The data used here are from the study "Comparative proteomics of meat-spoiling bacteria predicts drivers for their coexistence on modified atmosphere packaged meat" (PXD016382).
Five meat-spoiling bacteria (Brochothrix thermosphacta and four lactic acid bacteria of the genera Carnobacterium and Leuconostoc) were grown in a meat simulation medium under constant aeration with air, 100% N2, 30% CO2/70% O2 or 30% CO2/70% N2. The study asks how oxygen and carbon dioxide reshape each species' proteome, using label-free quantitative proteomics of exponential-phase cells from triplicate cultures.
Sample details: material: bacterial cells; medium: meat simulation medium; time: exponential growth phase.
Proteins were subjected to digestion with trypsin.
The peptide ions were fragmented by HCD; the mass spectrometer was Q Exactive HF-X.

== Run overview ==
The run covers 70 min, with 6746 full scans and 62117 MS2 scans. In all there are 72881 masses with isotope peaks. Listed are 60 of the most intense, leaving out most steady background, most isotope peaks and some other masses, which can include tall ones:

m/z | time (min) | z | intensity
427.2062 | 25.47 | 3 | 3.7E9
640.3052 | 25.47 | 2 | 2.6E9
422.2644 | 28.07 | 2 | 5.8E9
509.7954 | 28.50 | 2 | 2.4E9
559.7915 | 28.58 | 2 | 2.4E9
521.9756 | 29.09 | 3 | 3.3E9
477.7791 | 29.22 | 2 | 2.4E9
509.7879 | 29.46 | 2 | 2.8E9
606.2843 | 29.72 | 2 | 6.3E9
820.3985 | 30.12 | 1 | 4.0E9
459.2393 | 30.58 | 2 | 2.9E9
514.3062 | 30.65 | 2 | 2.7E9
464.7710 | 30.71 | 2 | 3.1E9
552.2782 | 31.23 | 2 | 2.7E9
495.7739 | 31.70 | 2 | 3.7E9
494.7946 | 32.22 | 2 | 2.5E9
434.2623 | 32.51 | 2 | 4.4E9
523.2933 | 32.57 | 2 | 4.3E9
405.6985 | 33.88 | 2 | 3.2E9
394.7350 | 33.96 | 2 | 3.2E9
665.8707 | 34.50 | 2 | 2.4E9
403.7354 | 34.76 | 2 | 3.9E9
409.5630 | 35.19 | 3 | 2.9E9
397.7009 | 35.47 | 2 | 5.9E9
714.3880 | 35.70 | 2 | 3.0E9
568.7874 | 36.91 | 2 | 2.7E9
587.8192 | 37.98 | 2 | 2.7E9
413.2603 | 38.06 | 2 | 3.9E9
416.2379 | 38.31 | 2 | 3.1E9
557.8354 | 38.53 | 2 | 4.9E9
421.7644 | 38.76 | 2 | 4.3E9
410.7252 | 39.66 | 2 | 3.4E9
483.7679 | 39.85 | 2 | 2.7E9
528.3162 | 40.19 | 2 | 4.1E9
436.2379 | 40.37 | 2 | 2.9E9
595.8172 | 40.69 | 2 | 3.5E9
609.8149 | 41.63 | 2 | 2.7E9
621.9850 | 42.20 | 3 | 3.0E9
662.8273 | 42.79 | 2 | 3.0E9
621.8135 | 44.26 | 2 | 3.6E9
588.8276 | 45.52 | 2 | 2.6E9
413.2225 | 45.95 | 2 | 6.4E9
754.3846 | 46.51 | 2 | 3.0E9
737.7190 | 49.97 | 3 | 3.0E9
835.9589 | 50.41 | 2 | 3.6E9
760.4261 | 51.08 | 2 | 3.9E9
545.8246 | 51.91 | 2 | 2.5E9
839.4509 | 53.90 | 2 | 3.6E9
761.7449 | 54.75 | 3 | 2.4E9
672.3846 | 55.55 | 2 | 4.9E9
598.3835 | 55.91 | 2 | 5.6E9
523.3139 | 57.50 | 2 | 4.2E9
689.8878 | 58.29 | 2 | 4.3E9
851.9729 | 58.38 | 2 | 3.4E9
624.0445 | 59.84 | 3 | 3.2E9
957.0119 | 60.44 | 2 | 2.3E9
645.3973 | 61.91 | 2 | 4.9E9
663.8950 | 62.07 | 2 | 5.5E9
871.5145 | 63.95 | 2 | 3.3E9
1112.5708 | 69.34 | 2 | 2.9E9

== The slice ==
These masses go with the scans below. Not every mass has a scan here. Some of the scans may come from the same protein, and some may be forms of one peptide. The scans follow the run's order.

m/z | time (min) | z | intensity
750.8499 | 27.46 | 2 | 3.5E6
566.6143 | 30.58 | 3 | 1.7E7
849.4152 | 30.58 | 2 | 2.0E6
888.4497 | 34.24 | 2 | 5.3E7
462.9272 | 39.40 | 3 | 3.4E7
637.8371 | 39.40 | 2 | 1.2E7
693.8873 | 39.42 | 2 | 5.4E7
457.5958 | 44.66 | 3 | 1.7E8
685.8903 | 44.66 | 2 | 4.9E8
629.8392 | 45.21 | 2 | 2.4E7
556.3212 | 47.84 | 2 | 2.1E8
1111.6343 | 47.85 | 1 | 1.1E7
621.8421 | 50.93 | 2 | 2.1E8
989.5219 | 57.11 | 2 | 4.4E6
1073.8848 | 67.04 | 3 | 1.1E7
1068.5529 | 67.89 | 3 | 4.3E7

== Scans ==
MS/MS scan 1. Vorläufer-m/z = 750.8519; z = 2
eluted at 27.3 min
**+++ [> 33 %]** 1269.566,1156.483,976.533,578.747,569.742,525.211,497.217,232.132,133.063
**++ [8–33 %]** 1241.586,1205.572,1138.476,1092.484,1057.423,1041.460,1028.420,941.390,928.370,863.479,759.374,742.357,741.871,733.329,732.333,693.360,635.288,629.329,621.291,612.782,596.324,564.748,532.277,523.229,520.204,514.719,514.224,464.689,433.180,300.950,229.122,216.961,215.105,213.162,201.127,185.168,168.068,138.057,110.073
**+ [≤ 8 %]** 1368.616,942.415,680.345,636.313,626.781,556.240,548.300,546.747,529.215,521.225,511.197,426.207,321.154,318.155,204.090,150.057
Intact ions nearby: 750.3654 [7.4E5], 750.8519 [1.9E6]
Ion assignments: 133.063 (y1), 232.132 (y2), 229.122 (b2), 433.180 (b4), 941.390 (b9), 1028.420 (b10), 514.719 (b10 2+), 1156.483 (b11), 578.747 (b11 2+), 1269.566 (b12), 635.288 (b12 2+), 215.105 (y2-NH3), 426.207 (y8-NH3 2+), 1092.484 (b11-CH4SO), 1138.476 (b11-H2O), 569.742 (b11-H2O 2+), 1205.572 (b12-CH4SO), 626.781 (b12-NH3 2+), 201.127 (a2), 185.168 (internal IV-CO), 213.162 (internal IV), 110.073 (imm(H))
Match: VEGM[Oxidation]EAHGNSQIVN - near certain, 99%
Source protein: Elongation factor G (fusA, A0A2R7ZU98)

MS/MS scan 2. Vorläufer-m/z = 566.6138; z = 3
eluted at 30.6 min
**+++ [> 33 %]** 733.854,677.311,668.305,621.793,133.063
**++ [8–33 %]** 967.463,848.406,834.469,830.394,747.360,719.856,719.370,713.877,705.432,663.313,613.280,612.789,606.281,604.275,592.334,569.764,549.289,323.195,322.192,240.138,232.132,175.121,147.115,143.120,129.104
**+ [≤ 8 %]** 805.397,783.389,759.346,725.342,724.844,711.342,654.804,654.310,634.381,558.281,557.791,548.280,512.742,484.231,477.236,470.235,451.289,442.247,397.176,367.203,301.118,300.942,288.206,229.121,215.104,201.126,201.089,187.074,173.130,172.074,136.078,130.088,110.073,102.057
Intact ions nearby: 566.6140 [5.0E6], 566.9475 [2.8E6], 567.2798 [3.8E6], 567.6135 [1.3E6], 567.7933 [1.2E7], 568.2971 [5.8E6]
Compared with scan 1, this peptide measures about 197.13 Da heavier. The peaks in common include that scan's y1 and y2. Shifted by that mass, divided by the ion's charge: that scan's b10 2+ to 613.280 (b12 2+ here), b11 2+ to 677.311 (b13 2+ here), b12 2+ to 733.854 (b14 2+ here).
Ion assignments: 133.063 (y1), 232.132 (y2), 442.247 (b4), 830.394 (b8), 967.463 (b9), 484.231 (b9 2+), 512.742 (b10 2+), 569.764 (b11 2+), 613.280 (b12 2+), 677.311 (b13 2+), 733.854 (b14 2+), 783.389 (b15 2+), 215.104 (y2-NH3), 604.275 (b12-H2O 2+), 668.305 (b13-H2O 2+), 724.844 (b14-H2O 2+), 725.342 (b14-NH3 2+), 172.074 (internal GN), 187.074 (internal EG), 201.089 (internal EA), 201.126 (internal VE-CO), 229.121 (internal VE), 102.057 (imm(E)), 110.073 (imm(H))
Match: GRVEGMEAHGNSQIVN - near certain, 99%
Source protein: Elongation factor G (fusA, A0A2R7ZU98)

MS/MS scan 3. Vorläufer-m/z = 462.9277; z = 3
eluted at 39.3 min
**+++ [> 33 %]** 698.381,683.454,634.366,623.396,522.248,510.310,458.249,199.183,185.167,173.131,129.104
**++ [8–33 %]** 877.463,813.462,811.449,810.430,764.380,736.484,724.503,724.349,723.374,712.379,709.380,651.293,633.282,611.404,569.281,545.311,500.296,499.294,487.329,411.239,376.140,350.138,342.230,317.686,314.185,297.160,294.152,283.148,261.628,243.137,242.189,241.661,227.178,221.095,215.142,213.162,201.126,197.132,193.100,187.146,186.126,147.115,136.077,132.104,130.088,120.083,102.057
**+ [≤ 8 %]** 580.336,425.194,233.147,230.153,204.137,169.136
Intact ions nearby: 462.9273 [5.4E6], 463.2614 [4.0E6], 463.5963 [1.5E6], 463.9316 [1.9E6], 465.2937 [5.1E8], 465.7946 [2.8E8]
Ion assignments: 147.115 (y1), 294.152 (y2), 425.194 (y3), 522.248 (y4), 261.628 (y4 2+), 651.293 (y5), 764.380 (y6), 877.463 (y7), 314.185 (b3), 411.239 (b4), 510.310 (b5), 623.396 (b6), 736.484 (b7), 129.104 (y1-H2O), 130.088 (y1-NH3), 230.153 (y2-CH4SO), 458.249 (y4-CH4SO), 633.282 (y5-H2O), 813.462 (y7-CH4SO), 297.160 (b3-NH3), 376.140 (internal PMM[Oxidation]), 102.057 (imm(E))
Match: KANPVILEPMM[Oxidation]K - very likely, 95%
Source protein: Elongation factor G (fusA, A0A2R7ZU98)

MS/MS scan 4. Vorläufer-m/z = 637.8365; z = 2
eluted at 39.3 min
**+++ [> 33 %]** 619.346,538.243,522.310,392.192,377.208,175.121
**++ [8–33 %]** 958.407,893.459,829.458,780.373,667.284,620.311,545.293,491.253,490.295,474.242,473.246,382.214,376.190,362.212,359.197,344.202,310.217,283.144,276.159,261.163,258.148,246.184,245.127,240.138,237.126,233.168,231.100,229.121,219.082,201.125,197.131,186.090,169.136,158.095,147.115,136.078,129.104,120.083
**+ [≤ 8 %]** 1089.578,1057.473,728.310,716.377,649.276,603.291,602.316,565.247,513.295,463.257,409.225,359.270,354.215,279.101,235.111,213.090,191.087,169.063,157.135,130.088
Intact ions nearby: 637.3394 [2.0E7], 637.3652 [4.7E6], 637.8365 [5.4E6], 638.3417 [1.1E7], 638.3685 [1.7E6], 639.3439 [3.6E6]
Ion assignments: 147.115 (y1), 538.243 (y4), 667.284 (y5), 780.373 (y6), 893.459 (y7), 1089.578 (y9), 545.293 (y9 2+), 602.316 (y10 2+), 186.090 (b2), 283.144 (b3), 382.214 (b4), 129.104 (y1-H2O), 130.088 (y1-NH3), 474.242 (y4-CH4SO), 603.291 (y5-CH4SO), 649.276 (y5-H2O), 716.377 (y6-CH4SO), 829.458 (y7-CH4SO), 513.295 (y9-CH4SO 2+), 169.063 (b2-NH3), 158.095 (a2), 354.215 (a4)
Match: ANPVILEPM[Oxidation]M[Oxidation]K - near certain, 99%
Source protein: Elongation factor G (fusA, A0A2R7ZU98)

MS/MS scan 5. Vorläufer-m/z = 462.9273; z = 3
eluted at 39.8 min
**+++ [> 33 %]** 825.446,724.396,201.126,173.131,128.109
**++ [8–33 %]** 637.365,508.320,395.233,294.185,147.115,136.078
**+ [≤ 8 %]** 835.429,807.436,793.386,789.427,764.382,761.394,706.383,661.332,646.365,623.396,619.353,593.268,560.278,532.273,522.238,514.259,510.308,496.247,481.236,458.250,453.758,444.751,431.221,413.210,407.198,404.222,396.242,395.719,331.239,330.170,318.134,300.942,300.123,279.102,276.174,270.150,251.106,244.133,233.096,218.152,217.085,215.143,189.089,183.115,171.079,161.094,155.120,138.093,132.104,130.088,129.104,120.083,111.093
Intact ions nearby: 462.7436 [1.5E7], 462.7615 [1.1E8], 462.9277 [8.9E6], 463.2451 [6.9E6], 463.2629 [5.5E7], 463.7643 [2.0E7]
Ion assignments: 147.115 (y1), 522.238 (y4), 764.382 (y6), 510.308 (b5), 623.396 (b6), 129.104 (y1-H2O), 130.088 (y1-NH3), 458.250 (y4-CH4SO), 183.115 (b2-NH3)
Match: KANPVILEPMM[Oxidation]K - long shot, 30%; else KANPVILEPM[Oxidation]MK - long shot, 25%
Source protein: Elongation factor G (fusA, A0A2R7ZU98), if the peptide is right
Apparently also in the isolation window: VTSELTFK (2+), giving 201.126 (b2), 294.185 (y2), 395.233 (y3), 508.320 (y4), 637.365 (y5), 724.396 (y6), 825.446 (y7)

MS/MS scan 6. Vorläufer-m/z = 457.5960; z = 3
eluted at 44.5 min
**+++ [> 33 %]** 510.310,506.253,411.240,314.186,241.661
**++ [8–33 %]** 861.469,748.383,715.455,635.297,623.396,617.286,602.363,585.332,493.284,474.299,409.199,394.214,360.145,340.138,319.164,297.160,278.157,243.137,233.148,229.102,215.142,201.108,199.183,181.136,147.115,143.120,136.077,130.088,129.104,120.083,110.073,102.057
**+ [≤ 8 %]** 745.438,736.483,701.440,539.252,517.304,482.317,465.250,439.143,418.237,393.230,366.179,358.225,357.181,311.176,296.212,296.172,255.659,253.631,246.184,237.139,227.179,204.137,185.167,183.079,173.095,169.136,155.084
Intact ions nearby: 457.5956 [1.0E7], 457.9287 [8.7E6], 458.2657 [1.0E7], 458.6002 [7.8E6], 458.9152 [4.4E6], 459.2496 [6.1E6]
Compared with scan 3, the neutral mass is about 16.00 Da lighter. Recurring here: scan 3's b3, b4, b5, b6, b7 and y1. Shifted by that mass, divided by the ion's charge: that scan's y2 to 278.157, y3 to 409.199, y4 to 506.253, y4 2+ to 253.631, y5 to 635.297.
Ion assignments: 147.115 (y1), 278.157 (y2), 409.199 (y3), 506.253 (y4), 253.631 (y4 2+), 635.297 (y5), 748.383 (y6), 861.469 (y7), 314.186 (b3), 411.240 (b4), 510.310 (b5), 255.659 (b5 2+), 623.396 (b6), 736.483 (b7), 129.104 (y1-H2O), 130.088 (y1-NH3), 617.286 (y5-H2O), 366.179 (y6-NH3 2+), 296.172 (b3-H2O), 297.160 (b3-NH3), 393.230 (b4-H2O), 394.214 (b4-NH3), 493.284 (b5-NH3), 482.317 (a5), 199.183 (internal IL-CO), 201.108 (internal PM-CO), 215.142 (internal LE-CO), 227.179 (internal IL), 229.102 (internal PM), 243.137 (internal LE), 311.176 (internal NPV), 360.145 (internal PMM), 102.057 (imm(E))
Match: KANPVILEPMMK - near certain, 99%
Source protein: Elongation factor G (fusA, A0A2R7ZU98)

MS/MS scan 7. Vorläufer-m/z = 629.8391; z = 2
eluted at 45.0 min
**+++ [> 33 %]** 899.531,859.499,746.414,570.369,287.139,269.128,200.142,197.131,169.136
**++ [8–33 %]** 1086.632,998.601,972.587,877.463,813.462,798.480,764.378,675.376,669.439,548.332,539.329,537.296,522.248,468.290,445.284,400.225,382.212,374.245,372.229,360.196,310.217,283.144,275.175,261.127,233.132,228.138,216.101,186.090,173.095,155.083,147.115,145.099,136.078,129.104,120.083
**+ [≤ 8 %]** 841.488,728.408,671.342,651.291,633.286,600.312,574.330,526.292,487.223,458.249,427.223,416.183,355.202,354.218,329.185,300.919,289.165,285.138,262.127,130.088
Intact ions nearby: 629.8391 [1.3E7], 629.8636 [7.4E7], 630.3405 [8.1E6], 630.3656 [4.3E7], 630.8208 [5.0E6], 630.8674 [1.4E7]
Relative to scan 4, the neutral mass is about 15.99 Da lighter. The peaks in common include scan 4's b2, b3, b4 and y1. Shifted by that mass, divided by the ion's charge: that scan's y4 to 522.248, y5 to 651.291, y6 to 764.378, y7 to 877.463, y9 2+ to 537.296.
Ion assignments: 147.115 (y1), 522.248 (y4), 651.291 (y5), 764.378 (y6), 877.463 (y7), 537.296 (y9 2+), 186.090 (b2), 283.144 (b3), 382.212 (b4), 129.104 (y1-H2O), 130.088 (y1-NH3), 261.127 (y2-NH3), 458.249 (y4-CH4SO), 633.286 (y5-H2O), 813.462 (y7-CH4SO), 354.218 (a4)
Match: ANPVILEPM[Oxidation]MK - toss-up, 50%; else ANPVILEPMM[Oxidation]K - toss-up, 50%
Source protein: Elongation factor G (fusA, A0A2R7ZU98)
Apparently also in the isolation window: ATNILATENALK (2+), giving 173.095 (b2), 287.139 (b3), 400.225 (b4), 445.284 (y4), 574.330 (y5), 675.376 (y6), 746.414 (y7), 859.499 (y8), 972.587 (y9), 1086.632 (y10)

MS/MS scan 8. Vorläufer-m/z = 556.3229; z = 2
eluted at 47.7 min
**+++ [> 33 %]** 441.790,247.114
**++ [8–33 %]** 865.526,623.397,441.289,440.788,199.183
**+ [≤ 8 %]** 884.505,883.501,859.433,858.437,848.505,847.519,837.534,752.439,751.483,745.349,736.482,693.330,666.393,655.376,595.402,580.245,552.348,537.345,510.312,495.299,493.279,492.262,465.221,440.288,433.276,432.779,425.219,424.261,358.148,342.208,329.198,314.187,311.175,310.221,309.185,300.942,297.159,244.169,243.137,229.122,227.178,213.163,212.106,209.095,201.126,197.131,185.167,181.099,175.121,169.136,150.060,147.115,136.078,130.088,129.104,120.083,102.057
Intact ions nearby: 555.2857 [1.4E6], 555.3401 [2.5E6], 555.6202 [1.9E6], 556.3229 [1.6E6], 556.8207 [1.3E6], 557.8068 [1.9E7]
Relative to scan 6, this peptide measures about 259.13 Da lighter. The peaks in common include that scan's b3, b5, b6 and b7. Moved by the same mass: scan 6's y3 to 150.060 (y1 here), y4 to 247.114 (y2 here).
Ion assignments: 150.060 (y1), 247.114 (y2), 314.187 (b3), 510.312 (b5), 623.397 (b6), 736.482 (b7), 865.526 (b8), 358.148 (y3-H2O), 297.159 (b3-NH3), 493.279 (b5-NH3), 847.519 (b8-H2O), 848.505 (b8-NH3), 424.261 (b8-H2O 2+), 595.402 (a6), 837.534 (a8), 169.136 (internal PV-CO), 185.167 (internal VI-CO), 197.131 (internal PV), 199.183 (internal IL-CO), 212.106 (internal NP), 213.163 (internal VI), 227.178 (internal IL), 243.137 (internal LE), 311.175 (internal NPV), 552.348 (internal PVILE), 102.057 (imm(E))
Match: KANPVILEPM - near certain, 99%
Source protein: Elongation factor G (fusA, A0A2R7ZU98)

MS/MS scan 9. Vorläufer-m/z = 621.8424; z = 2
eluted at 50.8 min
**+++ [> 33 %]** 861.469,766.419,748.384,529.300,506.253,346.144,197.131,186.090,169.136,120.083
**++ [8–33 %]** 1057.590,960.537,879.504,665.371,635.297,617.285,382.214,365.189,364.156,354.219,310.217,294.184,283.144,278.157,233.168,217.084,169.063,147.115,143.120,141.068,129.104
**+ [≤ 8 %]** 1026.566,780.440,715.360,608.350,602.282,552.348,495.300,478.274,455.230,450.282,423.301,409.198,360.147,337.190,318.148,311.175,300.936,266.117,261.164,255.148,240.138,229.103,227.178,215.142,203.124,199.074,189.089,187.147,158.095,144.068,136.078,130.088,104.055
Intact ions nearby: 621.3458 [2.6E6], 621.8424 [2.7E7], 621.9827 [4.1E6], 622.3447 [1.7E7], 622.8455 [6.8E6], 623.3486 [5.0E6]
Compared with scan 4, the neutral mass is about 31.99 Da lighter. Recurring here: scan 4's b2, b3, b4 and y1. Moved by the same mass: that scan's y4 to 506.253, y5 to 635.297, y6 to 748.384, y7 to 861.469, y9 to 1057.590.
Ion assignments: 147.115 (y1), 278.157 (y2), 409.198 (y3), 506.253 (y4), 635.297 (y5), 748.384 (y6), 861.469 (y7), 960.537 (y8), 1057.590 (y9), 529.300 (y9 2+), 186.090 (b2), 283.144 (b3), 382.214 (b4), 495.300 (b5), 129.104 (y1-H2O), 130.088 (y1-NH3), 617.285 (y5-H2O), 169.063 (b2-NH3), 266.117 (b3-NH3), 365.189 (b4-NH3), 478.274 (b5-NH3), 158.095 (a2), 255.148 (a3), 354.219 (a4), 169.136 (internal PV-CO), 197.131 (internal PV), 227.178 (internal IL), 229.103 (internal PM), 310.217 (internal PVI), 311.175 (internal NPV), 360.147 (internal PMM), 423.301 (internal PVIL), 552.348 (internal PVILE), 104.055 (imm(M))
Match: ANPVILEPMMK - near certain, 99%
Source protein: Elongation factor G (fusA, A0A2R7ZU98)
Apparently also in the isolation window: DTFITGGTGVFK (2+), giving 217.084 (b2), 294.184 (y2), 364.156 (b3), 608.350 (y6), 665.371 (y7), 766.419 (y8), 879.504 (y9)

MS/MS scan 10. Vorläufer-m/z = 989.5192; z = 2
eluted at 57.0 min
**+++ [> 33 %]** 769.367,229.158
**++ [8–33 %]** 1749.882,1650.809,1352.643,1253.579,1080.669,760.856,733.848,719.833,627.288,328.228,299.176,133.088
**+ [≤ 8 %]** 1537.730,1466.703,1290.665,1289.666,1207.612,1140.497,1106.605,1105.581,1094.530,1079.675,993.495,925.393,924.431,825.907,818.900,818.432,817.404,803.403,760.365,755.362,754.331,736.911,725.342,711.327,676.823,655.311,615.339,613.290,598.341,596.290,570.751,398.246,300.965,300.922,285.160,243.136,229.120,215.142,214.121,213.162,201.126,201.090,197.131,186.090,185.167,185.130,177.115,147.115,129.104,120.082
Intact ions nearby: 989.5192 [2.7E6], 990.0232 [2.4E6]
Ion assignments: 229.158 (y2), 328.228 (y3), 229.120 (b2), 754.331 (b7), 925.393 (b9), 1140.497 (b11), 570.751 (b11 2+), 1253.579 (b12), 627.288 (b12 2+), 1352.643 (b13), 676.823 (b13 2+), 1466.703 (b14), 733.848 (b14 2+), 1537.730 (b15), 769.367 (b15 2+), 1650.809 (b16), 825.907 (b16 2+), 1749.882 (b17), 725.342 (b14-NH3 2+), 760.365 (b15-H2O 2+), 760.856 (b15-NH3 2+), 817.404 (b16-NH3 2+), 201.126 (a2), 185.130 (internal AI), 185.167 (internal IV-CO), 186.090 (internal NA), 197.131 (internal VP), 201.090 (internal EA), 213.162 (internal IV), 214.121 (internal VN), 285.160 (internal VNA), 299.176 (internal NAI), 398.246 (internal IVNA)
Match: VEGMEAHGNSQIVNAIVPL - near certain, 99%
Source protein: Elongation factor G (fusA, A0A2R7ZU98)

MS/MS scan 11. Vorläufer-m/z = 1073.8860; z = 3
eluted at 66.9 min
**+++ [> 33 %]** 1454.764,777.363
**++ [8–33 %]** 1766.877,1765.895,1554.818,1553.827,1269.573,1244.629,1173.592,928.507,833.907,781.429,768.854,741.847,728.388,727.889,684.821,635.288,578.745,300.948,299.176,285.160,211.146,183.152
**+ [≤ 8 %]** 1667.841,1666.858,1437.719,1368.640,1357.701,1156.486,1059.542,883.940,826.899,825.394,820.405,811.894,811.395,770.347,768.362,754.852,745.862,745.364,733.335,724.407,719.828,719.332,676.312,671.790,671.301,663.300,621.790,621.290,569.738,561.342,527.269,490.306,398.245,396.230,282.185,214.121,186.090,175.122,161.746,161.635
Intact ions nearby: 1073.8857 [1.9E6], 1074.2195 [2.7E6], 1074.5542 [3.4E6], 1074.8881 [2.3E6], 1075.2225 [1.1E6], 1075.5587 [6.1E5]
Relative to scan 1, this peptide measures about 1718.95 Da heavier. The peaks in common include scan 1's b11, b11 2+, b12 and b12 2+.
Ion assignments: 175.122 (y1), 490.306 (y4), 561.342 (y5), 724.407 (y6), 781.429 (y7), 928.507 (y8), 1059.542 (y9), 1173.592 (y10), 1244.629 (y11), 1357.701 (y12), 1454.764 (y13), 727.889 (y13 2+), 1553.827 (y14), 1156.486 (b11), 578.745 (b11 2+), 1269.573 (b12), 635.288 (b12 2+), 1368.640 (b13), 684.821 (b13 2+), 741.847 (b14 2+), 777.363 (b15 2+), 833.907 (b16 2+), 1765.895 (b17), 1437.719 (y13-NH3), 569.738 (b11-H2O 2+), 676.312 (b13-NH3 2+), 733.335 (b14-NH3 2+), 768.362 (b15-H2O 2+), 768.854 (b15-NH3 2+), 825.394 (b16-NH3 2+), 183.152 (internal PL-CO), 186.090 (internal NA), 211.146 (internal PL), 214.121 (internal VN), 282.185 (internal PLA), 285.160 (internal VNA), 299.176 (internal NAI), 396.230 (internal PLAN), 398.245 (internal IVNA), 527.269 (internal PLANM), 728.388 (y13 2+ isotope), 1554.818 (y14 isotope)
Match: VEGM[Oxidation]EAHGNSQIVNAIVPLANMFGYATTLR - near certain, 99%
Source protein: Elongation factor G (fusA, A0A2R7ZU98)

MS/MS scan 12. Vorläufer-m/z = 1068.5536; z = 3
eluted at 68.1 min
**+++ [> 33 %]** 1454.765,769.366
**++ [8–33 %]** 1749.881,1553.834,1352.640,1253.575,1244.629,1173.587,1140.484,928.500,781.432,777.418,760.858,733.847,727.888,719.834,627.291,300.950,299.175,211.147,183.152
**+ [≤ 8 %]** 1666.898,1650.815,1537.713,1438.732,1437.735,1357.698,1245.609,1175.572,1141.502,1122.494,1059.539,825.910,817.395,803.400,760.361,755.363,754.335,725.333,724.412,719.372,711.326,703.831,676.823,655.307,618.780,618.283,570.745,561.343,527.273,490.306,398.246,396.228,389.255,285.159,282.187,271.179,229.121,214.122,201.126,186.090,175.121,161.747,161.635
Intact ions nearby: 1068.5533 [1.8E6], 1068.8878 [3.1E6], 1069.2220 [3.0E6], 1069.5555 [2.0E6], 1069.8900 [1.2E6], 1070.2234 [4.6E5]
Relative to scan 11, this peptide measures about 16.00 Da lighter. Shared peaks include scan 11's y8, y9, y10, y11, y12, y13, y13 2+ and y14. Moved by the same mass, divided by the ion's charge: scan 11's b11 to 1140.484, b11 2+ to 570.745, b12 to 1253.575, b12 2+ to 627.291, b13 to 1352.640.
Ion assignments: 175.121 (y1), 389.255 (y3), 490.306 (y4), 561.343 (y5), 724.412 (y6), 781.432 (y7), 928.500 (y8), 1059.539 (y9), 1173.587 (y10), 1244.629 (y11), 1357.698 (y12), 1454.765 (y13), 727.888 (y13 2+), 1553.834 (y14), 777.418 (y14 2+), 1666.898 (y15), 229.121 (b2), 754.335 (b7), 1140.484 (b11), 570.745 (b11 2+), 1253.575 (b12), 627.291 (b12 2+), 1352.640 (b13), 676.823 (b13 2+), 733.847 (b14 2+), 1537.713 (b15), 769.366 (b15 2+), 1650.815 (b16), 825.910 (b16 2+), 1749.881 (b17), 271.179 (y2-NH3), 1437.735 (y13-NH3), 719.372 (y13-NH3 2+), 618.283 (b12-H2O 2+), 618.780 (b12-NH3 2+), 725.333 (b14-NH3 2+), 760.361 (b15-H2O 2+), 760.858 (b15-NH3 2+), 817.395 (b16-NH3 2+), 201.126 (a2), 183.152 (internal PL-CO), 186.090 (internal NA), 211.147 (internal PL), 214.122 (internal VN), 282.187 (internal PLA), 285.159 (internal VNA), 299.175 (internal NAI), 396.228 (internal PLAN), 398.246 (internal IVNA), 527.273 (internal PLANM), 1438.732 (y13-NH3 isotope)
Match: VEGMEAHGNSQIVNAIVPLANMFGYATTLR - near certain, 99%
Source protein: Elongation factor G (fusA, A0A2R7ZU98)

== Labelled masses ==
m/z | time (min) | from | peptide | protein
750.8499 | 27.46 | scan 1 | VEGM[Oxidation]EAHGNSQIVN | fusA
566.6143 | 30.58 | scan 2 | GRVEGMEAHGNSQIVN | fusA
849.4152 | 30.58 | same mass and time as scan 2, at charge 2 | GRVEGMEAHGNSQIVN | fusA
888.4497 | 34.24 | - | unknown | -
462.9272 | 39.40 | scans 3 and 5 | KANPVILEPMM[Oxidation]K | fusA
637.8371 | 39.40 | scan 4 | ANPVILEPM[Oxidation]M[Oxidation]K | fusA
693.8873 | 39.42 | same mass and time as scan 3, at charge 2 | KANPVILEPMM[Oxidation]K | fusA
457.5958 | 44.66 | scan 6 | KANPVILEPMMK | fusA
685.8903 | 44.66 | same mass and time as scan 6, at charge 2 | KANPVILEPMMK | fusA
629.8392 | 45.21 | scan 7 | ANPVILEPM[Oxidation]MK (site uncertain) | fusA
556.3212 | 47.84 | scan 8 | KANPVILEPM | fusA
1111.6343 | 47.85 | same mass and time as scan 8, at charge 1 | KANPVILEPM | fusA
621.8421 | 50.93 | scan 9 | ANPVILEPMMK | fusA
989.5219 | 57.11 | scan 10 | VEGMEAHGNSQIVNAIVPL | fusA
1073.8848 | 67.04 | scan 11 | VEGM[Oxidation]EAHGNSQIVNAIVPLANMFGYATTLR | fusA
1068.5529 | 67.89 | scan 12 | VEGMEAHGNSQIVNAIVPLANMFGYATTLR | fusA

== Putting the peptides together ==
- Scans 1, 2, 3, 4, 6, 7, 8, 9, 10, 11 and 12: 7 peptides of Elongation factor G (fusA, A0A2R7ZU98). These scans cover residues 595-606 and 628-659 of its 693 residues. Scan 5 may belong here too.